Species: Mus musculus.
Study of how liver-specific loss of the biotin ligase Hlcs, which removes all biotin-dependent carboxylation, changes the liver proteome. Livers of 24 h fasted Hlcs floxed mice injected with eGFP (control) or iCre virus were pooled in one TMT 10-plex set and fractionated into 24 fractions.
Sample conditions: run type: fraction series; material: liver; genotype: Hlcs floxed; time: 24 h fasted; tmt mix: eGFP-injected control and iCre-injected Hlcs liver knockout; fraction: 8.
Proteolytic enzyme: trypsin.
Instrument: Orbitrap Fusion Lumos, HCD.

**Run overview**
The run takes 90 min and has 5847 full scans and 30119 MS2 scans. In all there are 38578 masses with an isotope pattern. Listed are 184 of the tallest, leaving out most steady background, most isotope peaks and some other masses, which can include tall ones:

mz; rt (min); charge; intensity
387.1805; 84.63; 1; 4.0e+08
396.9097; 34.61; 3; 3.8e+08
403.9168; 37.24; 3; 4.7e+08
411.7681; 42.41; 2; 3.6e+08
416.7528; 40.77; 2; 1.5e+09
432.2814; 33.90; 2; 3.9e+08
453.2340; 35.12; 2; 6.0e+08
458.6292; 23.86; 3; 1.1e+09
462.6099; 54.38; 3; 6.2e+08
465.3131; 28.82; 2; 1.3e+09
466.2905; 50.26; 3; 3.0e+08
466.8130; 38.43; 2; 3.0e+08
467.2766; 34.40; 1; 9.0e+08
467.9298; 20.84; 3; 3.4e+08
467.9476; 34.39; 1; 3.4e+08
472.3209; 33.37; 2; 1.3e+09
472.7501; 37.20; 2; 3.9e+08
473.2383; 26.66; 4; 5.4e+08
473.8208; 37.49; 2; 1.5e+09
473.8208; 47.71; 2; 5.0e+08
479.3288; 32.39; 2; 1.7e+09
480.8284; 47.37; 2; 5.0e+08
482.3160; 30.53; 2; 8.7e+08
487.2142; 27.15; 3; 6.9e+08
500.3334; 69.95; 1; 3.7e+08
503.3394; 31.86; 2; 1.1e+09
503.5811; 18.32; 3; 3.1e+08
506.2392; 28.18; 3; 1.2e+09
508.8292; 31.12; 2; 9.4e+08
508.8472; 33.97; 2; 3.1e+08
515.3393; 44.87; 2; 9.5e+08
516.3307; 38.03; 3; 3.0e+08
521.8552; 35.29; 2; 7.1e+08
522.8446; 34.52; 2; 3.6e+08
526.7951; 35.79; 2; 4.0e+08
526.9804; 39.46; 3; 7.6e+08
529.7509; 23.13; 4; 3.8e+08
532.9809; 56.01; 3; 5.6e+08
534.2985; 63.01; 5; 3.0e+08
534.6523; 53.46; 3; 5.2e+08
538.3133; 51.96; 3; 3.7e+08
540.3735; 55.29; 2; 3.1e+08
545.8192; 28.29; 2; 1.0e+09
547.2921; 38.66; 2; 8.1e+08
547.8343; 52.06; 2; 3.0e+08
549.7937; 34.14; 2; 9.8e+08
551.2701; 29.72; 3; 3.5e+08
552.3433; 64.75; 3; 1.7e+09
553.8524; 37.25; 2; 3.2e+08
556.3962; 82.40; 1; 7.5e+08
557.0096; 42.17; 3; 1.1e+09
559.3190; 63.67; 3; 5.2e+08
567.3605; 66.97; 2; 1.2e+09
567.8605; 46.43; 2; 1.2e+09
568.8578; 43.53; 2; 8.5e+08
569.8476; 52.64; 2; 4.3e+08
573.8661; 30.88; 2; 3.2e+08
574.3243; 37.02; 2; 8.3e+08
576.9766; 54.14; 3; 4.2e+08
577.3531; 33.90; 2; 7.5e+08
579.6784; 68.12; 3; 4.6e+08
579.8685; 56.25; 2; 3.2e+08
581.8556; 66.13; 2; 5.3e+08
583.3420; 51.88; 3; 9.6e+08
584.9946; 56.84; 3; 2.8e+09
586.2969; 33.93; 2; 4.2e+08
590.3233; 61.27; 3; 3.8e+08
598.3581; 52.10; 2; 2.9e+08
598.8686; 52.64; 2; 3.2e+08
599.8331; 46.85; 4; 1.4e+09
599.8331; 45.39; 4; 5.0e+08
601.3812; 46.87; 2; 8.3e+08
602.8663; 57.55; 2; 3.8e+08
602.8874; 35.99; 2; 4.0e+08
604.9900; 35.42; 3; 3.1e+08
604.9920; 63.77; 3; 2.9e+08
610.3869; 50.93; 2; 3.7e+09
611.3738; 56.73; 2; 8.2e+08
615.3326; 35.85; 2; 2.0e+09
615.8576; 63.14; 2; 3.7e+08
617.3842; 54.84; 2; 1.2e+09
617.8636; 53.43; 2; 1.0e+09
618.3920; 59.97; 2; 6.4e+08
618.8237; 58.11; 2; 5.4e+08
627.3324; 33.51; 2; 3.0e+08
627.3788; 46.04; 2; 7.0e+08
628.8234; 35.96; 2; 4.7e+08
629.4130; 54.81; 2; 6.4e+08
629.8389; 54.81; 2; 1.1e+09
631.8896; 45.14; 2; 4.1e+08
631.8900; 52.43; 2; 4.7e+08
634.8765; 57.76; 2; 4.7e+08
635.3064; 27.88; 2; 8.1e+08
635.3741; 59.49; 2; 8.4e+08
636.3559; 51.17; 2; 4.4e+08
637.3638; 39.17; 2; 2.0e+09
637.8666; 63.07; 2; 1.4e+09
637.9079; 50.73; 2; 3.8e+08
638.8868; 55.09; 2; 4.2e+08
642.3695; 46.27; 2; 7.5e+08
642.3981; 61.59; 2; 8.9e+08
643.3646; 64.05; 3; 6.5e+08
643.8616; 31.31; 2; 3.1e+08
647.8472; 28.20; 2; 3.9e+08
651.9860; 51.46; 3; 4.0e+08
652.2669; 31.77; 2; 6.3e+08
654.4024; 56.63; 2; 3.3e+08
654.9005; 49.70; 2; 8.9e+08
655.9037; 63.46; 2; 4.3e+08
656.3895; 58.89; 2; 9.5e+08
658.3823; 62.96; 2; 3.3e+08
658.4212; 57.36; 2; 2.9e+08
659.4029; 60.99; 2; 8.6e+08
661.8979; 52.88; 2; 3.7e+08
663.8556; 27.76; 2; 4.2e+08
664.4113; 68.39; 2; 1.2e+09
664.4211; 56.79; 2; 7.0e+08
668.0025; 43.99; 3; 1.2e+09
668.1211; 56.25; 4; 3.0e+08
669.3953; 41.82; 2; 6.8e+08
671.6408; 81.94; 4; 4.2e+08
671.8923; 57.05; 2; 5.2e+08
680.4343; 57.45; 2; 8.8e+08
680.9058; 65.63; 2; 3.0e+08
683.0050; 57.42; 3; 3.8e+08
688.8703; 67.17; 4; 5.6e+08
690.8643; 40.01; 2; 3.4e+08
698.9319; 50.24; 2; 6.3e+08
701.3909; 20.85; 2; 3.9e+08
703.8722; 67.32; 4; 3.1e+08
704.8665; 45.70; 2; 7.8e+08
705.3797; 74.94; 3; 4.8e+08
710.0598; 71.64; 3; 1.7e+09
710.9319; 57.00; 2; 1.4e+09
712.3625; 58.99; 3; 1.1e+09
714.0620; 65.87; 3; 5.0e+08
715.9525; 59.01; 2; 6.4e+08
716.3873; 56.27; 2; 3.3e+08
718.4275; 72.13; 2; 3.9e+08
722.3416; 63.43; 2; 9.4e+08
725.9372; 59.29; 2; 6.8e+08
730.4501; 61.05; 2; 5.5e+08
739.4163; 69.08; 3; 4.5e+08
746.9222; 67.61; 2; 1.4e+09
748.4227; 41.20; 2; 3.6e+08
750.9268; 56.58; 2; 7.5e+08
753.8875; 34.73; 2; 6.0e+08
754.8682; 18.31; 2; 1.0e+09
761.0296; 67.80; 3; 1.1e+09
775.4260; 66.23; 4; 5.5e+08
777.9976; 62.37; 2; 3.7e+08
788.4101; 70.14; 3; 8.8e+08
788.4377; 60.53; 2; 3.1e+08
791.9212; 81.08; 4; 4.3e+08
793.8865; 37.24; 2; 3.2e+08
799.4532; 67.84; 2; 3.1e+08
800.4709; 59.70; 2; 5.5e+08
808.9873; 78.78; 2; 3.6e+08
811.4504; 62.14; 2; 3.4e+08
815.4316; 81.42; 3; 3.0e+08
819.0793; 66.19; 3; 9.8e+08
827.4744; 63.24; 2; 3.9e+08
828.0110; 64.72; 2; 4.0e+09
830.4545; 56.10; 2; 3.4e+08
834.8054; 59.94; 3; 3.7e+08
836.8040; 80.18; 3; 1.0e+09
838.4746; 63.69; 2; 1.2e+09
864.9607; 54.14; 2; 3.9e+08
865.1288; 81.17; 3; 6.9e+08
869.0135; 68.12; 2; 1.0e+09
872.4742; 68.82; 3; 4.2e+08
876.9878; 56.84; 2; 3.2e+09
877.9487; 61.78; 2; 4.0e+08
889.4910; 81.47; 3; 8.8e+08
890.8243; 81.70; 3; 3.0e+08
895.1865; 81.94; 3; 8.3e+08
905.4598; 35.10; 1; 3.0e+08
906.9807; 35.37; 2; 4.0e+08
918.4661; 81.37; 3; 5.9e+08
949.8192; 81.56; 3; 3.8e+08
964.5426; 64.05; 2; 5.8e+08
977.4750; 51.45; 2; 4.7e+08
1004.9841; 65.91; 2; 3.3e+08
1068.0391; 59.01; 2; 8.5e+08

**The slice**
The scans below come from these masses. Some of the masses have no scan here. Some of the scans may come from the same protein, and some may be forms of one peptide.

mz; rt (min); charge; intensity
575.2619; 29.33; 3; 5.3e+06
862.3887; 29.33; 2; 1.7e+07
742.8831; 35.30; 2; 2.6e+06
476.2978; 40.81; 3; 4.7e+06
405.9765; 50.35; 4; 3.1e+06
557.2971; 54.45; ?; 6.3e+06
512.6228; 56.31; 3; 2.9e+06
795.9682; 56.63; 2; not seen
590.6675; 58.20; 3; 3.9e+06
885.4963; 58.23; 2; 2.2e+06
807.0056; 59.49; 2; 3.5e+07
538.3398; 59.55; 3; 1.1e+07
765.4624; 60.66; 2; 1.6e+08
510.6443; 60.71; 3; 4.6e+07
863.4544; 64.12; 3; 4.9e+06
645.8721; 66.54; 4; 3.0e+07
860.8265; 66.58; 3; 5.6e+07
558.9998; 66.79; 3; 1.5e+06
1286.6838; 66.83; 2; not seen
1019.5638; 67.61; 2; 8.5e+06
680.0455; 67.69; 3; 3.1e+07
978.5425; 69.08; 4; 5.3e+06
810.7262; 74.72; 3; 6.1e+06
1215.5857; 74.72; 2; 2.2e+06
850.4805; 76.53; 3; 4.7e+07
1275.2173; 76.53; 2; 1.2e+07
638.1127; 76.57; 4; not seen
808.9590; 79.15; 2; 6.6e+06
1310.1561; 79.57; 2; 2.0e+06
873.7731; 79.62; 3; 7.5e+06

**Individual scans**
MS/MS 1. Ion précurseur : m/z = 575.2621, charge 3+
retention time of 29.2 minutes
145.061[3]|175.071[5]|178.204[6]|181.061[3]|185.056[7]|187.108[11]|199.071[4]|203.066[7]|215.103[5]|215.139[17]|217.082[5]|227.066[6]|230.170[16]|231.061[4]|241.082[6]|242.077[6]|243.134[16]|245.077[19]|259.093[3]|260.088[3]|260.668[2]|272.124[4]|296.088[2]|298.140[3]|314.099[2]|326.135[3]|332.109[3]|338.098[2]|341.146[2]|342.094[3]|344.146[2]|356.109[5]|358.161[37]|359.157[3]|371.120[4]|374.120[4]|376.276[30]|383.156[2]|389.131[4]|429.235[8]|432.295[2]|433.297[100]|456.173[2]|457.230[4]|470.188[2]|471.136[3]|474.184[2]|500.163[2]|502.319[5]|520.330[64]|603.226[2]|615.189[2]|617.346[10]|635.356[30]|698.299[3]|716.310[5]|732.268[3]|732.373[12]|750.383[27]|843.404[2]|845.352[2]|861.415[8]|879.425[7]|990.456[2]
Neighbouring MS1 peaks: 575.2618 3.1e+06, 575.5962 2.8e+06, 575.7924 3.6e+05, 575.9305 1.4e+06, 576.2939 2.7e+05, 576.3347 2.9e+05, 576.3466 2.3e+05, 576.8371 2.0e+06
Shortlist:
1. IEDVGSDEEDDSGK[+229.1629]: 99%
From: Heat shock protein HSP 90-beta (Hsp90ab1, P11499)
Interpreted peaks:
145.061  internal-GS
175.071  internal-SD-CO
185.056  internal-SD-H2O
187.108  internal-DV-CO
203.066  internal-SD
215.103  internal-DV
215.139  a2
217.082  internal-ED-CO
227.066  internal-ED-H2O
230.170  cleaved tag
231.061  internal-DD
241.082  internal-EE-H2O
242.077  internal-GSD-H2O
243.134  b2
245.077  internal-ED
259.093  internal-EE
260.088  internal-GSD
260.668  y3(2+)
272.124  internal-DVG
314.099  internal-SDE-H2O
326.135  internal-EDV-H2O
332.109  internal-SDE
344.146  internal-EDV
356.109  internal-DEE-H2O
358.161  b3
359.157  internal-DVGS
374.120  internal-DEE
376.276  y1
389.131  internal-GSDE
429.235  a4
433.297  y2
457.230  b4
502.319  y3-H2O
520.330  y3
617.346  y4-H2O
635.356  y4
698.299  b7-H2O
716.310  b7
732.373  y5-H2O
750.383  y5
845.352  b8
861.415  y6-H2O
879.425  y6
990.456  y7-H2O

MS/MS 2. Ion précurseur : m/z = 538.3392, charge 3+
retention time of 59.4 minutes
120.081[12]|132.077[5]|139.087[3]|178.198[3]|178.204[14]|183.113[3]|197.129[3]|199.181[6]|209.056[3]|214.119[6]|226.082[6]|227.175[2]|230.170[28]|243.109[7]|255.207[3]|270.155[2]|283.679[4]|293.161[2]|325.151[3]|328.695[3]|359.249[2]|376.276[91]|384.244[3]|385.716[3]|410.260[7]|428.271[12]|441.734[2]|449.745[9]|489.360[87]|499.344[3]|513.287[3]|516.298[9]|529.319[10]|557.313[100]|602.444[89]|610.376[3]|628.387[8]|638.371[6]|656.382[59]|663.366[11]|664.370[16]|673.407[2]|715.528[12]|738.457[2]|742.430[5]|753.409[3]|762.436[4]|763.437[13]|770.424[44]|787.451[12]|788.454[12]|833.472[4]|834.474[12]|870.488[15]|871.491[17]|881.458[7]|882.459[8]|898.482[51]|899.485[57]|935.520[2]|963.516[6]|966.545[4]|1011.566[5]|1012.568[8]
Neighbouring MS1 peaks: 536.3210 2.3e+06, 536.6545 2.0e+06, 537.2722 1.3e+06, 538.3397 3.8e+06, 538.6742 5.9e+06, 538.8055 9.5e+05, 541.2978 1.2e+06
Shortlist:
1. [+229.1629]-PTEVNQILIK[+229.1629]: 99%
From: Bifunctional epoxide hydrolase 2 (Ephx2, P34914)
Interpreted peaks:
199.181  internal-IL-CO
214.119  internal-VN
227.175  internal-IL
230.170  cleaved tag
243.109  internal-NQ
359.249  y1-NH3
376.276  y1
410.260  b2-H2O
428.271  b2
489.360  y2
529.319  a3
557.313  b3
602.444  y3
628.387  a4
638.371  b4-H2O
656.382  b4
715.528  y4
742.430  a5
770.424  b5
870.488  a6
881.458  b6-NH3
882.459  b6-NH3 iso1
898.482  b6
899.485  b6 iso1
1011.566  b7

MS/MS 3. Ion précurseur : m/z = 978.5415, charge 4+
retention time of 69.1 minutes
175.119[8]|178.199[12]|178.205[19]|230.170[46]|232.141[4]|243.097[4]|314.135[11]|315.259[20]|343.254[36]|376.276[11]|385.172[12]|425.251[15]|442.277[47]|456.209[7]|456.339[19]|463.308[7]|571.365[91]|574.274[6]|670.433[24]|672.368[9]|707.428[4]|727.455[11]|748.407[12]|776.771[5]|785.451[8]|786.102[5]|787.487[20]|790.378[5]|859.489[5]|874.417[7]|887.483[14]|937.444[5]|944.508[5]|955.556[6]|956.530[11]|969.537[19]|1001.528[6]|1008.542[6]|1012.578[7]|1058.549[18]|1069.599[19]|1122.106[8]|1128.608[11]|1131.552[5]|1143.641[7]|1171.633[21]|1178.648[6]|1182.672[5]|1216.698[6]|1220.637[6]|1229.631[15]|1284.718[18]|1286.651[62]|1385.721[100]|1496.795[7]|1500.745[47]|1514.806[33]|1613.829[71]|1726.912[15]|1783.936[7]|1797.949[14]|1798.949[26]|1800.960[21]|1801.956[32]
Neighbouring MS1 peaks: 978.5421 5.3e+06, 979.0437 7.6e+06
Shortlist:
1. [+229.1629]-ASDETGFIAVHK[+229.1629]ATEIGGILVNTPEDPNLSK[+229.1629]: 90%
From: Bifunctional epoxide hydrolase 2 (Ephx2, P34914)
Interpreted peaks:
230.170  cleaved tag
376.276  y1
463.308  y2
748.407  b18(3+)
786.102  b19(3+)
787.487  y5
790.378  b6
937.444  b7
1008.542  b15(2+)
1122.106  b18(2+)
1128.608  y8
1178.648  b19(2+)
1220.637  b10
1284.718  b21(2+)
1496.795  b25-NH3(2+)

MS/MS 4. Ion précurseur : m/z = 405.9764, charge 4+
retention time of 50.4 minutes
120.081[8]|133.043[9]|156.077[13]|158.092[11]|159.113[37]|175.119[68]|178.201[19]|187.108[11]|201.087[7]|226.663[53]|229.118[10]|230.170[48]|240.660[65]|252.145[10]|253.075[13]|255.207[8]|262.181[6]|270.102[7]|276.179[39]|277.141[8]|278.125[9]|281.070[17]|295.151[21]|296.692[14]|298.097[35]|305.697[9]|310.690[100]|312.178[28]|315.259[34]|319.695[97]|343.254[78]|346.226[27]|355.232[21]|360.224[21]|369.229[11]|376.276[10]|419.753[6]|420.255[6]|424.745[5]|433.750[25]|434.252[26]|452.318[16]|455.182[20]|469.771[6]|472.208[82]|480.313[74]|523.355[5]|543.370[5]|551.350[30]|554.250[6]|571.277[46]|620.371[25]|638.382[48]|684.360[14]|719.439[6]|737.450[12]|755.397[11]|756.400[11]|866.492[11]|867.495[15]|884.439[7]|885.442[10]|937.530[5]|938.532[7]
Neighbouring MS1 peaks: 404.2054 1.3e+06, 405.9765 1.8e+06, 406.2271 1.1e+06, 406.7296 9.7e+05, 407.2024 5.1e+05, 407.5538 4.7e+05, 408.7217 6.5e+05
Shortlist:
1. [+229.1629]-LHASVEALVC[+57.0215]HR: 99%
From: Sorting nexin-2 (Snx2, Q9CWK8)
Interpreted peaks:
133.043  immonium C(cam)
158.092  y1-NH3
159.113  internal-SV-CO
175.119  y1
187.108  internal-SV
201.087  internal-EA
229.118  internal-VE
230.170  cleaved tag
240.660  b2(2+)
270.102  internal-C[+57.0215]H-CO
276.179  b3(2+)
295.151  y2-NH3
298.097  internal-C[+57.0215]H
310.690  b4-H2O(2+)
312.178  y2
315.259  a1
319.695  b4(2+)
343.254  b1
360.224  b5-H2O(2+)
369.229  b5(2+)
424.745  b6-H2O(2+)
433.750  b6(2+)
434.252  b6(2+) iso1
452.318  a2
455.182  y3-NH3
472.208  y3
480.313  b2
523.355  a3
551.350  b3
554.250  y4-NH3
571.277  y4
620.371  b4-H2O
638.382  b4
684.360  y5
719.439  b5-H2O
737.450  b5
755.397  y6
866.492  b6
884.439  y7
937.530  b7

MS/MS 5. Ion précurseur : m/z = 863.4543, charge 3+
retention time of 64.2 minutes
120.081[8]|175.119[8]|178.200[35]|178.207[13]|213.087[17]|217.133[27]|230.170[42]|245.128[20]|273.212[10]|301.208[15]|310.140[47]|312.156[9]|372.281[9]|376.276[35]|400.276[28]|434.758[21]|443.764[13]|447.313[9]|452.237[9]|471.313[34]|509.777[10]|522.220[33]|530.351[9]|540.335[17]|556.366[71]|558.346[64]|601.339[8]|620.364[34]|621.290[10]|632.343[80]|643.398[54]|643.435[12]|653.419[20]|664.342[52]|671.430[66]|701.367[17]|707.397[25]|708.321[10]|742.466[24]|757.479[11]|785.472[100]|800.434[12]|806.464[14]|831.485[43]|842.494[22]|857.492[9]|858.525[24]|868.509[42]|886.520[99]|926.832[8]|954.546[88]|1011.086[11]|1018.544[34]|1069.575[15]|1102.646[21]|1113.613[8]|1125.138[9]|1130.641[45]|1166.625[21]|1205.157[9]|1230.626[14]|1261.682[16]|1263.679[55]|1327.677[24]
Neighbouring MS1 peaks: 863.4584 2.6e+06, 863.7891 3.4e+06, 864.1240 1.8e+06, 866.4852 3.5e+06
Shortlist:
1. [+229.1629]-AVASLNTPFMPPDPDVSPM[+15.9949]K[+229.1629]: 99%
From: Bifunctional epoxide hydrolase 2 (Ephx2, P34914)
Interpreted peaks:
120.081  immonium F
213.087  internal-PD
217.133  internal-PF-CO
230.170  cleaved tag
245.128  internal-PF
273.212  a1
301.208  b1
310.140  internal-PPD
312.156  internal-PDV
372.281  a2
376.276  y1
400.276  b2
471.313  b3
509.777  y7(2+)
522.220  internal-PPDPD
530.351  a4
540.335  b4-H2O
556.366  y3-CH4SO
558.346  b4
620.364  y3
621.290  internal-PPDPDV
632.343  y10-CH4SO(2+)
643.398  y4-CH4SO
643.435  a5
653.419  b5-H2O
664.342  y10(2+)
671.430  b5
707.397  y4
742.466  y5-CH4SO
757.479  a6
785.472  b6
806.464  y5
857.492  y6-CH4SO
858.525  a7
868.509  b7-H2O
886.520  b7
954.546  y7-CH4SO
1018.544  y7
1069.575  y8-CH4SO
1102.646  a9
1113.613  b9-NH3
1130.641  b9
1166.625  y9-CH4SO
1230.626  y9
1261.682  b10
1263.679  y10-CH4SO
1327.677  y10

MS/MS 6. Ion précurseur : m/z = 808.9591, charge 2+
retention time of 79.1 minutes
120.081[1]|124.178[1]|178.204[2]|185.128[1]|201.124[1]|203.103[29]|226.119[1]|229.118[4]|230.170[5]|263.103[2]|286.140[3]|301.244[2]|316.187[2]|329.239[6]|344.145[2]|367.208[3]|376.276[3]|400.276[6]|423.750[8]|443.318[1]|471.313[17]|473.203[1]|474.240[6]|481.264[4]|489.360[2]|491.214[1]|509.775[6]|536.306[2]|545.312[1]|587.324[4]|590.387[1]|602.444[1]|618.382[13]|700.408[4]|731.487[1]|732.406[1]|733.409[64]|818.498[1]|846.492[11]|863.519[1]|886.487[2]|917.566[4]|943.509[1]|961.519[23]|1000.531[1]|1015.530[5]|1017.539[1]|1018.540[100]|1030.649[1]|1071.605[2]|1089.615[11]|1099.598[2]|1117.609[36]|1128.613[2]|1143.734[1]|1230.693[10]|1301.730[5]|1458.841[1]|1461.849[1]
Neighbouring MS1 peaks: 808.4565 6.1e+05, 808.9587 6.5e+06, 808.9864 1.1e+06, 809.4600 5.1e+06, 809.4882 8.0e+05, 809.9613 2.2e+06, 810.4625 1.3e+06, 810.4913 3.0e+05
Shortlist:
1. [+229.1629]-VAAFDLDGVLALPS: 99%
From: Bifunctional epoxide hydrolase 2 (Ephx2, P34914)
Interpreted peaks:
120.081  immonium F
185.128  internal-LA
201.124  internal-DL-CO
203.103  y2
229.118  internal-DL
230.170  cleaved tag
263.103  internal-FD
286.140  internal-LDG
301.244  a1
316.187  y3
329.239  b1
344.145  internal-DLD
400.276  b2
443.318  a3
471.313  b3
491.214  internal-FDLD
590.387  a4
618.382  b4
733.409  b5
818.498  a6
846.492  b6
943.509  b7-H2O
961.519  b7
1000.531  b8-H2O
1018.540  b8
1089.615  a9
1099.598  b9-H2O
1117.609  b9
1230.693  b10
1301.730  b11

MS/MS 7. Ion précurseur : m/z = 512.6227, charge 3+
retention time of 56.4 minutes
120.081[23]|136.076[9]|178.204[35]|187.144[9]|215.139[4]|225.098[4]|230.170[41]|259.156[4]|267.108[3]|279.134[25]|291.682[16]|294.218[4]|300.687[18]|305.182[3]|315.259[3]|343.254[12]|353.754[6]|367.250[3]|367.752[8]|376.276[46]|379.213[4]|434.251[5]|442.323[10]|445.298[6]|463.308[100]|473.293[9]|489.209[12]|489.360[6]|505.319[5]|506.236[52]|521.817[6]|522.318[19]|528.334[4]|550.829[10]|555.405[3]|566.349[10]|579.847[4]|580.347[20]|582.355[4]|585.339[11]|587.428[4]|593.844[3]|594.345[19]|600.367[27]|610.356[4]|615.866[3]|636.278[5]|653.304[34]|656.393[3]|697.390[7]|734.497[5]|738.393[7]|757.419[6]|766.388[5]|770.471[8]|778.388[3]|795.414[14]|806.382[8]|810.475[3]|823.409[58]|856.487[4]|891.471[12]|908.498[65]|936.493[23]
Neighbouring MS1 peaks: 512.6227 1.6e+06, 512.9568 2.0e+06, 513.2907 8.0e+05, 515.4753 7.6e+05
Shortlist:
1. RFSDFLGLHSK[+229.1629]: 99%
From: Sorting nexin-2 (Snx2, Q9CWK8)
Interpreted peaks:
120.081  immonium F
225.098  internal-HS
230.170  cleaved tag
291.682  y3-H2O(2+)
300.687  y3(2+)
376.276  y1
445.298  y2-H2O
463.308  y2
489.209  b4-NH3
506.236  b4
582.355  y3-H2O
600.367  y3
636.278  b5-NH3
653.304  b5
738.393  a6
766.388  b6
770.471  y5
795.414  a7
806.382  b7-NH3
823.409  b7
908.498  a8
936.493  b8

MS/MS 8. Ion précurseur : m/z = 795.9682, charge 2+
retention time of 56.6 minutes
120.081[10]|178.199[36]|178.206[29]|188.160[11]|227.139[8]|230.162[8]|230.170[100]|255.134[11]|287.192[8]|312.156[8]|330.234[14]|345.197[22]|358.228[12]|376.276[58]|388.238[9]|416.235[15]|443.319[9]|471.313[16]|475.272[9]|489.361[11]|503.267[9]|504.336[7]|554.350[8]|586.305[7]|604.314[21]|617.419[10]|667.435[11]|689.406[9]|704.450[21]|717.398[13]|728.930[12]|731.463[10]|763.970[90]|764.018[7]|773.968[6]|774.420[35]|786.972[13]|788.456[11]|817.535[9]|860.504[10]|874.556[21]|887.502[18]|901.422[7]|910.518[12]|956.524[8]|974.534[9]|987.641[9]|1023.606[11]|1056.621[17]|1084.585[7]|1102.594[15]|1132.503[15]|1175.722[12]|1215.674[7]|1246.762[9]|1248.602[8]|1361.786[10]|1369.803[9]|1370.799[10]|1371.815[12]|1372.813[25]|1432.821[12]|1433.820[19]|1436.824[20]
Shortlist:
1. [+229.1629]-GALM[+15.9949]LENLQK[+229.1629]: 95%
From: Apoptotic chromatin condensation inducer in the nucleus (Acin1, Q9JIX8)
Interpreted peaks:
230.170  cleaved tag
287.192  b1
330.234  a2
358.228  b2
376.276  y1
443.319  a3
471.313  b3
504.336  y2
554.350  b4-CH4SO
617.419  y3
667.435  b5-CH4SO
731.463  y4
763.970  precursor-CH4SO(2+)
860.504  y5
910.518  b7-CH4SO
1023.606  b8-CH4SO
1056.621  y7-CH4SO

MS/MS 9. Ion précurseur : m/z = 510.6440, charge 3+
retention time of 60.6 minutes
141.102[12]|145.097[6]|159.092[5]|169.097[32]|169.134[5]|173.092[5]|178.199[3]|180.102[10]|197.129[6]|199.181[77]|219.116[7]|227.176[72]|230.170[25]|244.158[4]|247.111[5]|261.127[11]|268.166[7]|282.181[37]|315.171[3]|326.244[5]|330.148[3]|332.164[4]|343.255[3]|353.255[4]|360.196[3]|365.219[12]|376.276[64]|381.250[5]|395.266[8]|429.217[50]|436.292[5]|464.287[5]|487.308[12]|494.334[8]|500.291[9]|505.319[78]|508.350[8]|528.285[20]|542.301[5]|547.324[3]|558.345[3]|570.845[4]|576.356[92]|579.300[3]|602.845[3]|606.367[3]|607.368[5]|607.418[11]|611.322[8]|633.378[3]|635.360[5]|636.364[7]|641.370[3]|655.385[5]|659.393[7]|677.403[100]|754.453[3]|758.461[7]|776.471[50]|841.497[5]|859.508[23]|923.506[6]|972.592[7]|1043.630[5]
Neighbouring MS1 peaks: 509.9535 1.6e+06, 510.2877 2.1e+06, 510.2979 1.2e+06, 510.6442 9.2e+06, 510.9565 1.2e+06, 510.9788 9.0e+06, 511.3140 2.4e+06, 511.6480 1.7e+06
Shortlist:
1. ILVPALM[+15.9949]VTAEK[+229.1629]: 99%
From: Bifunctional epoxide hydrolase 2 (Ephx2, P34914)
Interpreted peaks:
141.102  internal-PA-CO
145.097  internal-TA-CO
169.097  internal-PA
169.134  internal-VP-CO
173.092  internal-TA
197.129  internal-VP
199.181  a2
219.116  internal-M[+15.9949]V-CO
227.176  b2
230.170  cleaved tag
244.158  y2-H2O(2+)
247.111  internal-M[+15.9949]V
261.127  internal-LM[+15.9949]
268.166  internal-VPA
282.181  internal-PAL
326.244  b3
332.164  internal-ALM[+15.9949]
360.196  internal-LM[+15.9949]V
376.276  y1
381.250  internal-LVPA
429.217  internal-PALM[+15.9949]
487.308  y2-H2O
494.334  b5
505.319  y2
528.285  internal-PALM[+15.9949]V
558.345  y3-H2O
570.845  y9-CH4SO(2+)
576.356  y3
602.845  y9(2+)
607.418  b6
659.393  y4-H2O
677.403  y4
754.453  b7
758.461  y5-H2O
776.471  y5
859.508  y6-CH4SO
923.506  y6
972.592  y7-CH4SO
1043.630  y8-CH4SO

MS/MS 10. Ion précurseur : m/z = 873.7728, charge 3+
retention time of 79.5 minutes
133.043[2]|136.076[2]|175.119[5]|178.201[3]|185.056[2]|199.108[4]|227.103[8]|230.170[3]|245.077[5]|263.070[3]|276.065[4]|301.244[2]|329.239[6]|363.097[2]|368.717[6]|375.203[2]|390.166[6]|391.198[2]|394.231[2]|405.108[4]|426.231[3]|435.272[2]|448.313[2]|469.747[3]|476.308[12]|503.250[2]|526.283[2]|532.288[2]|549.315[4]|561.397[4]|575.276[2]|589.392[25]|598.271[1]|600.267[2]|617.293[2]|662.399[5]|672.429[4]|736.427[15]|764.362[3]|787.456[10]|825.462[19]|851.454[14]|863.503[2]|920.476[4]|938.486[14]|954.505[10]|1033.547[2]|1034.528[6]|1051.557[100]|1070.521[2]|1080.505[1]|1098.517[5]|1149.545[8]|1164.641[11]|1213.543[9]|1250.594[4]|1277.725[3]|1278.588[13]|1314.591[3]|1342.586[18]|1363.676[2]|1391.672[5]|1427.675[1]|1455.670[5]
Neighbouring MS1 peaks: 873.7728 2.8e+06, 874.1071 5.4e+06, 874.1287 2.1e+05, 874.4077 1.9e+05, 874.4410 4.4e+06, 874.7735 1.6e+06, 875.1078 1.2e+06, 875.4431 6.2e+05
Shortlist:
1. [+229.1629]-VFIM[+15.9949]DSC[+57.0215]DELIPEYLNFIR: 99%
From: Heat shock protein HSP 90-beta (Hsp90ab1, P11499)
Interpreted peaks:
133.043  immonium C(cam)
136.076  immonium Y
175.119  y1
199.108  internal-PE-CO
227.103  internal-PE
230.170  cleaved tag
245.077  internal-DE
263.070  internal-M[+15.9949]D
276.065  internal-C[+57.0215]D
301.244  a1
329.239  b1
363.097  internal-DSC[+57.0215]
375.203  internal-LNF
390.166  internal-PEY
391.198  internal-YLN
405.108  internal-C[+57.0215]DE
435.272  y3
448.313  a2
476.308  b2
503.250  internal-IPEY
526.283  y8(2+)
532.288  y4-NH3
549.315  y4
561.397  a3
589.392  b3
617.293  internal-PEYLN
662.399  y5
672.429  b4-CH4SO
736.427  b4
764.362  y18(3+)
787.456  b5-CH4SO
825.462  y6
851.454  b5
920.476  b6-H2O
938.486  b6
954.505  y7
1033.547  y8-H2O
1034.528  y8-NH3
1051.557  y8
1070.521  a7
1080.505  b7-H2O
1098.517  b7
1149.545  b8-CH4SO
1164.641  y9
1213.543  b8
1277.725  y10
1278.588  b9-CH4SO
1314.591  a9
1342.586  b9
1391.672  b10-CH4SO
1427.675  a10
1455.670  b10

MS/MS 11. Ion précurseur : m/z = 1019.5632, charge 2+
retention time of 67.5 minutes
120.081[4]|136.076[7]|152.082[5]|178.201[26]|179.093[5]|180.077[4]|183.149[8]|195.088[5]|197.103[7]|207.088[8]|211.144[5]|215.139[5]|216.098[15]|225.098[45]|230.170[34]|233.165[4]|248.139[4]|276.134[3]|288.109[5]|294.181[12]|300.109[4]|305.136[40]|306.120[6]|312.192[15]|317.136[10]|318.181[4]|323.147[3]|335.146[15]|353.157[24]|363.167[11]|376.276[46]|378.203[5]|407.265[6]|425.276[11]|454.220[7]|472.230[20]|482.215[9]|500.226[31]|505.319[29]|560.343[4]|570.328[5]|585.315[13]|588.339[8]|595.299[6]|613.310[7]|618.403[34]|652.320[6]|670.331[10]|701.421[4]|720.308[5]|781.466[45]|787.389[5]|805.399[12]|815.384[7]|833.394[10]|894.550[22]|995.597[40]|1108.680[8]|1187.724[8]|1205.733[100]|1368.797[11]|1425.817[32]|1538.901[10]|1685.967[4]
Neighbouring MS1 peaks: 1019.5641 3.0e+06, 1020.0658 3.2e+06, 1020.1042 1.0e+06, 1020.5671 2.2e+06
Shortlist:
1. HSQFIGYPITLYLEK[+229.1629]: 99%
From: Heat shock protein HSP 90-beta (Hsp90ab1, P11499)
Interpreted peaks:
120.081  immonium F
136.076  immonium Y
183.149  internal-PI-CO
197.103  a2
207.088  b2-H2O
211.144  internal-PI
215.139  internal-IT
216.098  internal-SQ
225.098  b2
230.170  cleaved tag
248.139  internal-QF-CO
276.134  internal-QF
294.181  internal-PIT-H2O
312.192  internal-PIT
318.181  internal-FIG
335.146  b3-H2O
353.157  b3
363.167  internal-SQF
376.276  y1
378.203  internal-TLY
425.276  internal-PITL
472.230  a4
482.215  b4-H2O
500.226  b4
505.319  y2
585.315  a5
588.339  internal-PITLY
595.299  b5-H2O
613.310  b5
618.403  y3
652.320  b6-H2O
670.331  b6
701.421  internal-PITLYL
781.466  y4
805.399  a7
815.384  b7-H2O
833.394  b7
894.550  y5
995.597  y6
1108.680  y7
1187.724  y8-H2O
1205.733  y8
1368.797  y9
1425.817  y10
1538.901  y11
1685.967  y12

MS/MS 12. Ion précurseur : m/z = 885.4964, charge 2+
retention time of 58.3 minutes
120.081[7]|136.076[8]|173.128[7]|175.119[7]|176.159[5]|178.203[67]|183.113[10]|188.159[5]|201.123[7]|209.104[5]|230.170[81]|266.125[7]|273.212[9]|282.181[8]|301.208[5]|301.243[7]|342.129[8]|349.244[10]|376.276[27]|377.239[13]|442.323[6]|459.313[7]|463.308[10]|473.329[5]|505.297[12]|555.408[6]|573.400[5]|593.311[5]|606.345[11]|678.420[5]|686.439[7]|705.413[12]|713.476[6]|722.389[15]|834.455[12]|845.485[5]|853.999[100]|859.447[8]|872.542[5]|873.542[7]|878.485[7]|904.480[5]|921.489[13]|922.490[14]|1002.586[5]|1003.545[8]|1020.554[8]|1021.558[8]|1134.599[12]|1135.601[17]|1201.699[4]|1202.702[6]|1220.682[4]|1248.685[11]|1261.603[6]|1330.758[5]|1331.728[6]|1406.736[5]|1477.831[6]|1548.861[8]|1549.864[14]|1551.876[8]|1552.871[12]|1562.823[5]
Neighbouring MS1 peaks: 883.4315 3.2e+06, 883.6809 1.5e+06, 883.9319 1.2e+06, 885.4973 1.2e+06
Shortlist:
1. [+229.1629]-FQTVESVNLM[+15.9949]K[+229.1629]: 99%
From: Platelet-activating factor acetylhydrolase 2, cytoplasmic (Pafah2, Q8VDG7)
Interpreted peaks:
120.081  immonium F
230.170  cleaved tag
349.244  a1
376.276  y1
377.239  b1
459.313  y2-CH4SO
505.297  b2
606.345  b3
686.439  y4-CH4SO
705.413  b4
834.455  b5
872.542  y6-CH4SO
921.489  b6
922.490  b6 iso1
1020.554  b7
1021.558  b7 iso1
1134.599  b8
1135.601  b8 iso1
1201.699  y9-CH4SO
1202.702  y9-CH4SO iso1

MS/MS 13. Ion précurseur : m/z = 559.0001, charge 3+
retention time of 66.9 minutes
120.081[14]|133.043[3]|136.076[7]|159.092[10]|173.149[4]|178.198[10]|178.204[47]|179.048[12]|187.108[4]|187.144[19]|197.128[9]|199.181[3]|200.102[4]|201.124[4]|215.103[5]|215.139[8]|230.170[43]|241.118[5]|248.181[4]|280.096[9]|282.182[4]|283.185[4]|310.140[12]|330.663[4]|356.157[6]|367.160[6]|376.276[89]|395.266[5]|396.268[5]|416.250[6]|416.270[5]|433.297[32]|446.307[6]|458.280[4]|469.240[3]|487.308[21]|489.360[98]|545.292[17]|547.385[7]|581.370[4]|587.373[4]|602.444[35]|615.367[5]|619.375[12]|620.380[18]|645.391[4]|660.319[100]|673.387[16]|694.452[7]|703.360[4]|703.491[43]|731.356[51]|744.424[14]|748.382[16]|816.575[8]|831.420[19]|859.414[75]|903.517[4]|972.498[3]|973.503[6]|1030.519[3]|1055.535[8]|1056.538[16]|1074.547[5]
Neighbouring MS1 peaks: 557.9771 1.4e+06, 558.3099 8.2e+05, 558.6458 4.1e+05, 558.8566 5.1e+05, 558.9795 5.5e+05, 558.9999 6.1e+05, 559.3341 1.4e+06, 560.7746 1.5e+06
Shortlist:
1. [+229.1629]-WEDAQITLLK[+229.1629]: 99%
From: Sorting nexin-2 (Snx2, Q9CWK8)
Interpreted peaks:
159.092  immonium W
187.144  internal-IT-CO
197.128  internal-IT-H2O
200.102  internal-AQ
215.139  internal-IT
230.170  cleaved tag
376.276  y1
416.250  b1
489.360  y2
545.292  b2
602.444  y3
660.319  b3
703.360  a4
703.491  y4
731.356  b4
816.575  y5
831.420  a5
859.414  b5
972.498  b6
1055.535  b7-H2O

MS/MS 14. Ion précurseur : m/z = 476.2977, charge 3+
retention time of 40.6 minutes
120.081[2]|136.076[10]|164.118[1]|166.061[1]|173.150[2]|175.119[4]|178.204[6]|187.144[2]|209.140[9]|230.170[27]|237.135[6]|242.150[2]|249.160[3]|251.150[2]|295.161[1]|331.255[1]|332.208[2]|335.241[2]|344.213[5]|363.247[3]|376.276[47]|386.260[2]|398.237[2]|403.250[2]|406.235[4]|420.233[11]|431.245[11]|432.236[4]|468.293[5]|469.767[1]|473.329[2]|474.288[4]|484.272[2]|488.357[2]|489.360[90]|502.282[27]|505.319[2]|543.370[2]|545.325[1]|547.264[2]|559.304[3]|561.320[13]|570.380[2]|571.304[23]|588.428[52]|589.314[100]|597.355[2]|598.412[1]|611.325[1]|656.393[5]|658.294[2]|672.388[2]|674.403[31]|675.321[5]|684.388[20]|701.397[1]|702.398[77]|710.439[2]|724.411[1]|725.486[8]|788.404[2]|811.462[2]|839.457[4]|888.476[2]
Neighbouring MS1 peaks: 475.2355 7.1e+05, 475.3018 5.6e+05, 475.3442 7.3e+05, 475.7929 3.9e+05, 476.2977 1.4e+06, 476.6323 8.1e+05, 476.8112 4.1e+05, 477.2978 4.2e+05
Shortlist:
1. [+229.1629]-NSASLHVLK[+229.1629]: 99%
From: Solute carrier organic anion transporter family member 1B2 (Slco1b2, Q9JJL3)
Interpreted peaks:
209.140  internal-HV-CO
230.170  cleaved tag
237.135  internal-HV
251.150  internal-LH
344.213  b1
363.247  y4(2+)
376.276  y1
403.250  a2
420.233  b6(2+)
431.245  b2
469.767  b7(2+)
474.288  a3
484.272  b3-H2O
489.360  y2
502.282  b3
561.320  a4
571.304  b4-H2O
588.428  y3
589.314  b4
674.403  a5
684.388  b5-H2O
702.398  b5
725.486  y4
811.462  a6
839.457  b6

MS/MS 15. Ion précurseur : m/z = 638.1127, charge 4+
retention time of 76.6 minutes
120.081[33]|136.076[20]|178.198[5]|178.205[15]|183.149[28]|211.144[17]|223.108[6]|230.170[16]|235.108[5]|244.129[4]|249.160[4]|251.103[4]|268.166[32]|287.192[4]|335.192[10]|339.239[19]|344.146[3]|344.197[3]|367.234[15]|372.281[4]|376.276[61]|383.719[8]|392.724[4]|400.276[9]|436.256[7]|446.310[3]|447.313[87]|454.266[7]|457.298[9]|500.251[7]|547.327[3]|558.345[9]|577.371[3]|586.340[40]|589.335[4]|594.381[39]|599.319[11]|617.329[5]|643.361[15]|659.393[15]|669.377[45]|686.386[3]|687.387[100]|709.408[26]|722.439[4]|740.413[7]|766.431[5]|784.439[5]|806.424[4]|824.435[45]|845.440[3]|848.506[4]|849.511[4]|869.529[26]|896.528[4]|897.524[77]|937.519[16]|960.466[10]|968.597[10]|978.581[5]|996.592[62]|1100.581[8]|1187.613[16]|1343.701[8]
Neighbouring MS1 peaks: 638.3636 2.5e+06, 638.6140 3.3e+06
Shortlist:
1. [+229.1629]-GIGETPIVPLGVSYIDDFAK[+229.1629]: 99%
From: Solute carrier organic anion transporter family member 1B2 (Slco1b2, Q9JJL3)
Interpreted peaks:
120.081  immonium F
136.076  immonium Y
183.149  internal-PI-CO
211.144  internal-PI
223.108  internal-SY-CO
230.170  cleaved tag
244.129  internal-GVS
251.103  internal-SY
268.166  internal-PLG
287.192  b1
344.146  internal-IDD
367.234  internal-VPLG
372.281  a2
376.276  y1
400.276  b2
447.313  y2
454.266  internal-PLGVS
457.298  b3
558.345  a4
577.371  internal-PIVPLG
586.340  b4
594.381  y3
617.329  internal-PLGVSY
659.393  a5
669.377  b5-H2O
687.387  b5
709.408  y4
766.431  b6-H2O
784.439  b6
806.424  y5-H2O
824.435  y5
869.529  a7
897.524  b7
937.519  y6
968.597  a8
978.581  b8-H2O
996.592  b8
1100.581  y7
1187.613  y8
1343.701  y10

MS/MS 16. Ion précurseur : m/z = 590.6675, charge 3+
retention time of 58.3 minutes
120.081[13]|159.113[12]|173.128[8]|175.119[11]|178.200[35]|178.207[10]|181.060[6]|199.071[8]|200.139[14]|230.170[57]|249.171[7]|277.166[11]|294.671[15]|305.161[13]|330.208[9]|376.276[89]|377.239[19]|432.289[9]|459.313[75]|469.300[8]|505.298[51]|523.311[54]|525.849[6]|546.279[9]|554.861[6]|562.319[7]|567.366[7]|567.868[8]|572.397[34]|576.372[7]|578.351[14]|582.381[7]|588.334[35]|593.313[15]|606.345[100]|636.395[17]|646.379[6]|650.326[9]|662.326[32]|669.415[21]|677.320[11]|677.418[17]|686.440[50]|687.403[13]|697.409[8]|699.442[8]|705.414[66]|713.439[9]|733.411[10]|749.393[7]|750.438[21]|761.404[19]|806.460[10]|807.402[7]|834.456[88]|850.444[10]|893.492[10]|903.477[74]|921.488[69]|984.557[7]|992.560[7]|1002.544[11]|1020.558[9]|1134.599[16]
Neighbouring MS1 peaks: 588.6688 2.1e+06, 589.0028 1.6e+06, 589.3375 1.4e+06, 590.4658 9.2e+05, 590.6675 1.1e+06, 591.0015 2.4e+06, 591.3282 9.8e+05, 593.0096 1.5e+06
Same neutral mass as scan 12, at another charge and at about the same time. Recurring here: scan 12's b2, b3, b4, b5, b6, b7, b8 and y1.
Shortlist:
1. [+229.1629]-FQTVESVNLM[+15.9949]K[+229.1629]: 99%
From: Platelet-activating factor acetylhydrolase 2, cytoplasmic (Pafah2, Q8VDG7)
Interpreted peaks:
120.081  immonium F
230.170  cleaved tag
376.276  y1
377.239  b1
459.313  y2-CH4SO
505.298  b2
523.311  y2
572.397  y3-CH4SO
578.351  a3
588.334  b3-H2O
606.345  b3
636.395  y3
677.418  a4
686.440  y4-CH4SO
687.403  b4-H2O
705.414  b4
733.411  y4-NH3
750.438  y4
806.460  a5
834.456  b5
893.492  a6
903.477  b6-H2O
921.488  b6
992.560  a7
1002.544  b7-H2O
1020.558  b7
1134.599  b8

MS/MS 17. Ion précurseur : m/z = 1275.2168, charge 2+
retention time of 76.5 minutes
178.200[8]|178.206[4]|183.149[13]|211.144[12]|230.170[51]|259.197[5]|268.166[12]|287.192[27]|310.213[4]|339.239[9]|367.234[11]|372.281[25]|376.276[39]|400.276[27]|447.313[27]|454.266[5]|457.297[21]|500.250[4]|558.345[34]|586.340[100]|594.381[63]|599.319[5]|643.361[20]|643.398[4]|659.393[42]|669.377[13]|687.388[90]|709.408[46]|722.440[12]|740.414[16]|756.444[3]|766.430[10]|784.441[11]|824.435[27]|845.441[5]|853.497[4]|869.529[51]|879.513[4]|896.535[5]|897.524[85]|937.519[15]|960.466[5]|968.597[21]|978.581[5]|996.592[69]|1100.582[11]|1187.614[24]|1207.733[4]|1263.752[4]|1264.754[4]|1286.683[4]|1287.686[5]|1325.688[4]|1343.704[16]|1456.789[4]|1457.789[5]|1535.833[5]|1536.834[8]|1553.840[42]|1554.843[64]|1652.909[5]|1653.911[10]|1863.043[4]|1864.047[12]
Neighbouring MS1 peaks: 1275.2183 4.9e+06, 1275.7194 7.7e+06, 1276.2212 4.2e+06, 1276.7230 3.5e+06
The same neutral mass as scan 15, in a different charge state and at about the same time. Recurring here: that scan's y2, y3, y4, y5, y6, y7, y8 and y10.
Shortlist:
1. [+229.1629]-GIGETPIVPLGVSYIDDFAK[+229.1629]: 99%
From: Solute carrier organic anion transporter family member 1B2 (Slco1b2, Q9JJL3)
Interpreted peaks:
183.149  internal-PI-CO
211.144  internal-PI
230.170  cleaved tag
259.197  a1
268.166  internal-PLG
287.192  b1
310.213  internal-PIV
367.234  internal-VPLG
372.281  a2
376.276  y1
400.276  b2
447.313  y2
454.266  internal-PLGVS
457.297  b3
558.345  a4
586.340  b4
594.381  y3
659.393  a5
669.377  b5-H2O
687.388  b5
709.408  y4
756.444  a6
766.430  b6-H2O
784.441  b6
824.435  y5
869.529  a7
879.513  b7-H2O
897.524  b7
937.519  y6
968.597  a8
978.581  b8-H2O
996.592  b8
1100.582  y7
1187.614  y8
1263.752  b11
1264.754  b11 iso1
1286.683  y9
1287.686  y9 iso1
1325.688  y10-H2O
1343.704  y10
1456.789  y11
1457.789  y11 iso1
1535.833  y12-H2O
1536.834  y12-H2O iso1
1553.840  y12
1554.843  y12 iso1
1652.909  y13
1653.911  y13 iso1
1863.043  y15

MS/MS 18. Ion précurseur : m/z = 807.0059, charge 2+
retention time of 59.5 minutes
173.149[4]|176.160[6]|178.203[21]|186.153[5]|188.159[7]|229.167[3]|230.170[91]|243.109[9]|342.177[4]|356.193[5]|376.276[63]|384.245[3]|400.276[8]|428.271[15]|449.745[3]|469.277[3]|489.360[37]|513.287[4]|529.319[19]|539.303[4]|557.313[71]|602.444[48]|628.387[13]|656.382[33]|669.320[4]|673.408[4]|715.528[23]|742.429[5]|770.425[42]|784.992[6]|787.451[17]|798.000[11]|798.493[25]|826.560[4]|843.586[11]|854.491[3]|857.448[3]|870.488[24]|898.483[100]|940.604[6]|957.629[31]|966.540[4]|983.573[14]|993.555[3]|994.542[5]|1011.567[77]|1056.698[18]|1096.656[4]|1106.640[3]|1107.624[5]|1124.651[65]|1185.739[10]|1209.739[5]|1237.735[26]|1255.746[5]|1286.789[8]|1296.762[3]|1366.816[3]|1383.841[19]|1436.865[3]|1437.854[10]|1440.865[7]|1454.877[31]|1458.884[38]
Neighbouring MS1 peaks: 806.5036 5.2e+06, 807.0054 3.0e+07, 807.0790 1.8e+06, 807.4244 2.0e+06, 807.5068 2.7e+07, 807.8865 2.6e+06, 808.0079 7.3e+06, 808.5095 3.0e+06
Same neutral mass as scan 2, at another charge and at about the same time. Recurring here: scan 2's b4, b5, b6, b7, y1, y2, y3 and y4.
Shortlist:
1. [+229.1629]-PTEVNQILIK[+229.1629]: 99%
From: Bifunctional epoxide hydrolase 2 (Ephx2, P34914)
Interpreted peaks:
230.170  cleaved tag
243.109  internal-NQ
342.177  internal-VNQ
356.193  internal-NQI
376.276  y1
400.276  a2
428.271  b2
469.277  internal-NQIL
489.360  y2
529.319  a3
539.303  b3-H2O
557.313  b3
602.444  y3
628.387  a4
656.382  b4
715.528  y4
742.429  a5
770.425  b5
798.000  precursor-H2O(2+)
798.493  precursor-NH3(2+)
826.560  y5-NH3
843.586  y5
870.488  a6
898.483  b6
940.604  y6-NH3
957.629  y6
983.573  a7
993.555  b7-H2O
994.542  b7-NH3
1011.567  b7
1056.698  y7
1096.656  a8
1106.640  b8-H2O
1107.624  b8-NH3
1124.651  b8
1185.739  y8
1209.739  a9
1237.735  b9
1286.789  y9

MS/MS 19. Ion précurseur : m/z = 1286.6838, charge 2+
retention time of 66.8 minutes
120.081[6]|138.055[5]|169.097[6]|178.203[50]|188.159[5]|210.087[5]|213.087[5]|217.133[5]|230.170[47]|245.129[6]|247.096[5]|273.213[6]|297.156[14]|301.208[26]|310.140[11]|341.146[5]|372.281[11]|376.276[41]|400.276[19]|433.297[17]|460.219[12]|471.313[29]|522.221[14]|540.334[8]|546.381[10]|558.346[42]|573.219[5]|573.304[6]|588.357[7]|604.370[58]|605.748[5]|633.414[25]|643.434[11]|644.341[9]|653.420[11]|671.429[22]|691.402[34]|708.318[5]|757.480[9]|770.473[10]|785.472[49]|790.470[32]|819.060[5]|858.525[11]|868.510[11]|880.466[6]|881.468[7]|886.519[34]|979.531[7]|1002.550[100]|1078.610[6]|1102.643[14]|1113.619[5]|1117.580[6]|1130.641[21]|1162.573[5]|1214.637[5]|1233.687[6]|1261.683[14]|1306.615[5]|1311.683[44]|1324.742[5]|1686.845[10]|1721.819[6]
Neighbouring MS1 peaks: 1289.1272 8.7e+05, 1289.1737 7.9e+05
Compared with scan 5, this peptide measures about 15.99 Da lighter. Shared peaks include that scan's b3, b4, b5, b6, b7, b9, b10 and y1. Shifted by that mass: scan 5's y3 to 604.370, y4 to 691.402, y5 to 790.470, y7 to 1002.550, y9 to 1214.637.
Shortlist:
1. [+229.1629]-AVASLNTPFMPPDPDVSPMK[+229.1629]: 99%
From: Bifunctional epoxide hydrolase 2 (Ephx2, P34914)
Interpreted peaks:
120.081  immonium F
213.087  internal-PD
217.133  internal-PF-CO
230.170  cleaved tag
245.129  internal-PF
273.213  a1
301.208  b1
310.140  internal-PPD
372.281  a2
376.276  y1
400.276  b2
460.219  internal-NTPF
471.313  b3
522.221  internal-PPDPD
540.334  b4-H2O
558.346  b4
604.370  y3
643.434  a5
653.420  b5-H2O
671.429  b5
691.402  y4
757.480  a6
785.472  b6
790.470  y5
858.525  a7
868.510  b7-H2O
886.519  b7
1002.550  y7
1102.643  a9
1113.619  b9-NH3
1117.580  y8
1130.641  b9
1214.637  y9
1233.687  a10
1261.683  b10
1311.683  y10
1686.845  y13

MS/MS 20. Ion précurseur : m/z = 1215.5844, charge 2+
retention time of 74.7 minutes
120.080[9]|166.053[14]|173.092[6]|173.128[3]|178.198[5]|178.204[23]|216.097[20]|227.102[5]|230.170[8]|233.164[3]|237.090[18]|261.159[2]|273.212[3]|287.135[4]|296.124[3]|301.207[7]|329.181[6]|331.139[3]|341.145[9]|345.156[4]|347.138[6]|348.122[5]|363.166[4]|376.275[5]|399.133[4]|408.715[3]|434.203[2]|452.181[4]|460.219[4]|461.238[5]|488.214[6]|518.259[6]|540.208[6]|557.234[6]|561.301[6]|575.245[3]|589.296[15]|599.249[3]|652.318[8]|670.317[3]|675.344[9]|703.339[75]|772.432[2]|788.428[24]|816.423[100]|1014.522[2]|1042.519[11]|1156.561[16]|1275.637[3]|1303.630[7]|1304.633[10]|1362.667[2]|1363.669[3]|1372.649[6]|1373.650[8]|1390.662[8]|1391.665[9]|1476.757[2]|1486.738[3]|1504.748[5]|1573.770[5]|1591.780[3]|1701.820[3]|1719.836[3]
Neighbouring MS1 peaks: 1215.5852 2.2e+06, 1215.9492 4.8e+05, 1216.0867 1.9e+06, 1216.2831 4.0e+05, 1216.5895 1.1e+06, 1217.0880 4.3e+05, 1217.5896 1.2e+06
Shortlist:
1. [+229.1629]-AC[+57.0215]GANLPENFSISQIFSQAM[+15.9949]: 99%
From: Bifunctional epoxide hydrolase 2 (Ephx2, P34914)
Interpreted peaks:
120.080  immonium F
166.053  y1
173.092  y2-CH4SO
216.097  internal-SQ
227.102  internal-PE
230.170  cleaved tag
233.164  internal-IF-CO
237.090  y2
261.159  internal-IF
273.212  a1
287.135  internal-SQA
301.207  b1
329.181  internal-ISQ
341.145  internal-PEN
345.156  internal-FSQ-H2O
347.138  y3-H2O
348.122  y3-NH3
363.166  internal-FSQ
434.203  internal-FSQA
452.181  y4
461.238  b2
488.214  internal-PENF
518.259  b3
561.301  a4
575.245  internal-PENFS
589.296  b4
599.249  y5
675.344  a5
703.339  b5
788.428  a6
816.423  b6
1014.522  a8
1042.519  b8
1156.561  b9
1275.637  a10
1303.630  b10
1304.633  b10 iso1
1362.667  a11
1363.669  a11 iso1
1372.649  b11-H2O
1373.650  b11-H2O iso1
1390.662  b11
1391.665  b11 iso1
1701.820  b14-NH3

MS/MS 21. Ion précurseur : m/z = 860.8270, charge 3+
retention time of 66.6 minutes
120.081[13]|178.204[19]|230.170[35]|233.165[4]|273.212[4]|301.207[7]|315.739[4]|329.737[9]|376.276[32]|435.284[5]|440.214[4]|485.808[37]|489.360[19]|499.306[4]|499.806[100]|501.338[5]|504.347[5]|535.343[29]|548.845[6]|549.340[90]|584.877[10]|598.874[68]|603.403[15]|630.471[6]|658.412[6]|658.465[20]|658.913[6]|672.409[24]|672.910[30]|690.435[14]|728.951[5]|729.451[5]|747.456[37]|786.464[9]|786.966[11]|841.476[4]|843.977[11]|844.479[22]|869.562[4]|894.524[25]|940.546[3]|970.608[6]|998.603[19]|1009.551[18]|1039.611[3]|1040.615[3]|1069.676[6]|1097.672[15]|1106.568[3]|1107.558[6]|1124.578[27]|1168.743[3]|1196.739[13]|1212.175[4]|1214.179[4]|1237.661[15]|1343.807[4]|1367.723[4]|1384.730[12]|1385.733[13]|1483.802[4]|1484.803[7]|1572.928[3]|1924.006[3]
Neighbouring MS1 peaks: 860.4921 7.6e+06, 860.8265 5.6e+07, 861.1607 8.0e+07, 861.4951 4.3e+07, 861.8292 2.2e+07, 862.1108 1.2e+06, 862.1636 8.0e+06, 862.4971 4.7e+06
Shortlist:
1. [+229.1629]-AK[+229.1629]PNEVVFLDDFGSNLK[+229.1629]: 99%
From: Bifunctional epoxide hydrolase 2 (Ephx2, P34914)
Interpreted peaks:
120.081  immonium F
230.170  cleaved tag
273.212  a1
301.207  b1
329.737  b2(2+)
376.276  y1
435.284  b4(2+)
440.214  internal-PNEV
489.360  y2
499.806  b5(2+)
549.340  b6(2+)
598.874  b7(2+)
603.403  y3
630.471  a2
658.465  b2
672.409  b8(2+)
672.910  b8(2+) iso1
690.435  y4
728.951  b9(2+)
729.451  y5-H2O
747.456  y5
786.464  b10(2+)
786.966  b10(2+) iso1
843.977  b11(2+)
869.562  b4
894.524  y6
970.608  a5
998.603  b5
1009.551  y7
1069.676  a6
1097.672  b6
1106.568  y8-H2O
1107.558  y8-NH3
1124.578  y8
1168.743  a7
1196.739  b7
1237.661  y9
1343.807  b8
1384.730  y10
1385.733  y10 iso1
1483.802  y11
1484.803  y11 iso1

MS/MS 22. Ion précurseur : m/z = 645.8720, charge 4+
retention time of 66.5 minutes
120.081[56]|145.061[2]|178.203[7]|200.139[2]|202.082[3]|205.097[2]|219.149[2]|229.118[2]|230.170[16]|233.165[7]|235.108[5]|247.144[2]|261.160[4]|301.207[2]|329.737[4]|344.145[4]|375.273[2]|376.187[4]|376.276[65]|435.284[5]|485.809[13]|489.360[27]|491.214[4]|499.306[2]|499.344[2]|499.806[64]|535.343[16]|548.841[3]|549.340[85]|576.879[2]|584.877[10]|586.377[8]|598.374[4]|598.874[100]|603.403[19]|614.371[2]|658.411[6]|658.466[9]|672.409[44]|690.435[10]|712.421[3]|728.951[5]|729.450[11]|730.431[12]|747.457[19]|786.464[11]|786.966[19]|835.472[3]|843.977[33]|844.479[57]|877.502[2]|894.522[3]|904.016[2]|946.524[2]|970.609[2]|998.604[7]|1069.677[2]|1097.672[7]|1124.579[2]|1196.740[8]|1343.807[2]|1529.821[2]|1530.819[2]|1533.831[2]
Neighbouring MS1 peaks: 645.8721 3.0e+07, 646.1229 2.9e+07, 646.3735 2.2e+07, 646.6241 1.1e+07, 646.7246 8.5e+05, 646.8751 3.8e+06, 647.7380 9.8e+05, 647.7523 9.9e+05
The same neutral mass as scan 21, at another charge and at about the same time. The peaks in common include that scan's b11(2+), y1, y2, y3, y4, y5, y6 and y8.
Shortlist:
1. [+229.1629]-AK[+229.1629]PNEVVFLDDFGSNLK[+229.1629]: 99%
From: Bifunctional epoxide hydrolase 2 (Ephx2, P34914)
Interpreted peaks:
120.081  immonium F
145.061  internal-GS
202.082  internal-SN
205.097  internal-FG
219.149  internal-VF-CO
229.118  internal-EV
230.170  cleaved tag
233.165  internal-FL-CO
247.144  internal-VF
261.160  internal-FL
301.207  b1
329.737  b2(2+)
344.145  internal-LDD
376.187  internal-FLD
376.276  y1
435.284  b4(2+)
489.360  y2
491.214  internal-FLDD
499.806  b5(2+)
549.340  b6(2+)
586.377  y3-NH3
598.874  b7(2+)
603.403  y3
658.466  b2
672.409  b8(2+)
690.435  y4
728.951  b9(2+)
729.450  y5-H2O
730.431  y5-NH3
747.457  y5
786.464  b10(2+)
786.966  b10(2+) iso1
835.472  b11-NH3(2+)
843.977  b11(2+)
844.479  b11(2+) iso1
877.502  y6-NH3
894.522  y6
970.609  a5
998.604  b5
1069.677  a6
1097.672  b6
1124.579  y8
1196.740  b7
1343.807  b8

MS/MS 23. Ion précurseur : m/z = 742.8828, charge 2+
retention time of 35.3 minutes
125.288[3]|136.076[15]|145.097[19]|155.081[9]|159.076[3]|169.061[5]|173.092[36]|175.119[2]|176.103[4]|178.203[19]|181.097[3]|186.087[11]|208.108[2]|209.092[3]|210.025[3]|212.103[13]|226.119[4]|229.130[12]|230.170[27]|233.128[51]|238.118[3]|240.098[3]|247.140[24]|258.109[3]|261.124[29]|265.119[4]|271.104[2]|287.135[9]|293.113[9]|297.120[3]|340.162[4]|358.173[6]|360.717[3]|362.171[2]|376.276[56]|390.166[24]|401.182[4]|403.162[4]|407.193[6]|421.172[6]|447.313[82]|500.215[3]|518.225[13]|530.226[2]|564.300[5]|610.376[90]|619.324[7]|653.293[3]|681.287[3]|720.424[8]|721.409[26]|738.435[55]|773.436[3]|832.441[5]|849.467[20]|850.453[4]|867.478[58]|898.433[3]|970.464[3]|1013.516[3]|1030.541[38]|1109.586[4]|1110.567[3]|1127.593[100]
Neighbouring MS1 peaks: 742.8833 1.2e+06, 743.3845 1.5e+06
Shortlist:
1. ATGQPYEQYAK[+229.1629]: 99%
From: Cyclin-G-associated kinase (Gak, Q99KY4) (or a close relative)
Interpreted peaks:
136.076  immonium Y
145.097  a2
155.081  b2-H2O
159.076  internal-TG
173.092  b2
186.087  internal-GQ
212.103  b3-H2O
226.119  internal-QP
230.170  cleaved tag
233.128  internal-PY-CO
240.098  internal-EQ-H2O
258.109  internal-EQ
261.124  internal-PY
265.119  internal-YE-CO
287.135  internal-TGQ
293.113  internal-YE
340.162  b4-H2O
358.173  b4
376.276  y1
390.166  internal-PYE
403.162  internal-YEQ-H2O
421.172  internal-YEQ
447.313  y2
518.225  internal-QPYE
564.300  y7(2+)
610.376  y3
619.324  y8-H2O(2+)
681.287  internal-PYEQY
720.424  y4-H2O
721.409  y4-NH3
738.435  y4
849.467  y5-H2O
850.453  y5-NH3
867.478  y5
1013.516  y6-NH3
1030.541  y6
1109.586  y7-H2O
1110.567  y7-NH3
1127.593  y7

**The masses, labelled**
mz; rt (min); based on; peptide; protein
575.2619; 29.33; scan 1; IEDVGSDEEDDSGK[+229.1629]; Hsp90ab1
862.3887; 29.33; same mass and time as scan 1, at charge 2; IEDVGSDEEDDSGK[+229.1629]; Hsp90ab1
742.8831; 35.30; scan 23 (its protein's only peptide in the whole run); ATGQPYEQYAK[+229.1629]; Gak (or a close relative) (rests on one peptide)
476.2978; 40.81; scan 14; [+229.1629]-NSASLHVLK[+229.1629]; Slco1b2
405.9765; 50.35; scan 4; [+229.1629]-LHASVEALVC[+57.0215]HR; Snx2
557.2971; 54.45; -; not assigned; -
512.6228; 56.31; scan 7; RFSDFLGLHSK[+229.1629]; Snx2
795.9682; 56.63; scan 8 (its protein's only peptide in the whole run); [+229.1629]-GALM[+15.9949]LENLQK[+229.1629]; Acin1 (rests on one peptide)
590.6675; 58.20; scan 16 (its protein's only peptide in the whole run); [+229.1629]-FQTVESVNLM[+15.9949]K[+229.1629]; Pafah2 (rests on one peptide)
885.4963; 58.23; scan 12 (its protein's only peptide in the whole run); [+229.1629]-FQTVESVNLM[+15.9949]K[+229.1629]; Pafah2 (rests on one peptide)
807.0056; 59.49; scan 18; [+229.1629]-PTEVNQILIK[+229.1629]; Ephx2
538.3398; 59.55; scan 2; [+229.1629]-PTEVNQILIK[+229.1629]; Ephx2
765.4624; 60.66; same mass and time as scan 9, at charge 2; ILVPALM[+15.9949]VTAEK[+229.1629]; Ephx2
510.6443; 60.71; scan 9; ILVPALM[+15.9949]VTAEK[+229.1629]; Ephx2
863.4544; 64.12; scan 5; [+229.1629]-AVASLNTPFMPPDPDVSPM[+15.9949]K[+229.1629]; Ephx2
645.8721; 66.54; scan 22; [+229.1629]-AK[+229.1629]PNEVVFLDDFGSNLK[+229.1629]; Ephx2
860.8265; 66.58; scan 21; [+229.1629]-AK[+229.1629]PNEVVFLDDFGSNLK[+229.1629]; Ephx2
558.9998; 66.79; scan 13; [+229.1629]-WEDAQITLLK[+229.1629]; Snx2
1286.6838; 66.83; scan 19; [+229.1629]-AVASLNTPFMPPDPDVSPMK[+229.1629]; Ephx2
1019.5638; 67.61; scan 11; HSQFIGYPITLYLEK[+229.1629]; Hsp90ab1
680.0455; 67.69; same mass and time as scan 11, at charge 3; HSQFIGYPITLYLEK[+229.1629]; Hsp90ab1
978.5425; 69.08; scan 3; [+229.1629]-ASDETGFIAVHK[+229.1629]ATEIGGILVNTPEDPNLSK[+229.1629]; Ephx2
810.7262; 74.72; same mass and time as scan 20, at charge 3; [+229.1629]-AC[+57.0215]GANLPENFSISQIFSQAM[+15.9949]; Ephx2
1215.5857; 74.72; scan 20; [+229.1629]-AC[+57.0215]GANLPENFSISQIFSQAM[+15.9949]; Ephx2
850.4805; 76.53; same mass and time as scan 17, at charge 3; [+229.1629]-GIGETPIVPLGVSYIDDFAK[+229.1629]; Slco1b2
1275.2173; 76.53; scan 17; [+229.1629]-GIGETPIVPLGVSYIDDFAK[+229.1629]; Slco1b2
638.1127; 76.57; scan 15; [+229.1629]-GIGETPIVPLGVSYIDDFAK[+229.1629]; Slco1b2
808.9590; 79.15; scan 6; [+229.1629]-VAAFDLDGVLALPS; Ephx2
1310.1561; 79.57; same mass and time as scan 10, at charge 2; [+229.1629]-VFIM[+15.9949]DSC[+57.0215]DELIPEYLNFIR; Hsp90ab1
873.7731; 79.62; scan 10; [+229.1629]-VFIM[+15.9949]DSC[+57.0215]DELIPEYLNFIR; Hsp90ab1

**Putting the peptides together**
- Scans 1, 10 and 11: 3 peptides of Heat shock protein HSP 90-beta (Hsp90ab1, P11499). These scans cover residues 205-219, 250-263 and 360-378 of its 724 residues.
- Scans 2, 3, 5, 6, 9, 18, 19, 20, 21 and 22: 7 peptides of Bifunctional epoxide hydrolase 2 (Ephx2, P34914). These scans cover residues 5-18, 77-96, 175-191, 352-371, 409-439, 483-494 and 530-539 of its 554 residues.
- Scans 4, 7 and 13: 3 peptides of Sorting nexin-2 (Snx2, Q9CWK8). These scans cover residues 183-193, 323-334 and 417-426 of its 519 residues.
- Scans 14, 15 and 17: 2 peptides of Solute carrier organic anion transporter family member 1B2 (Slco1b2, Q9JJL3). These scans cover residues 177-196 and 287-295 of its 689 residues.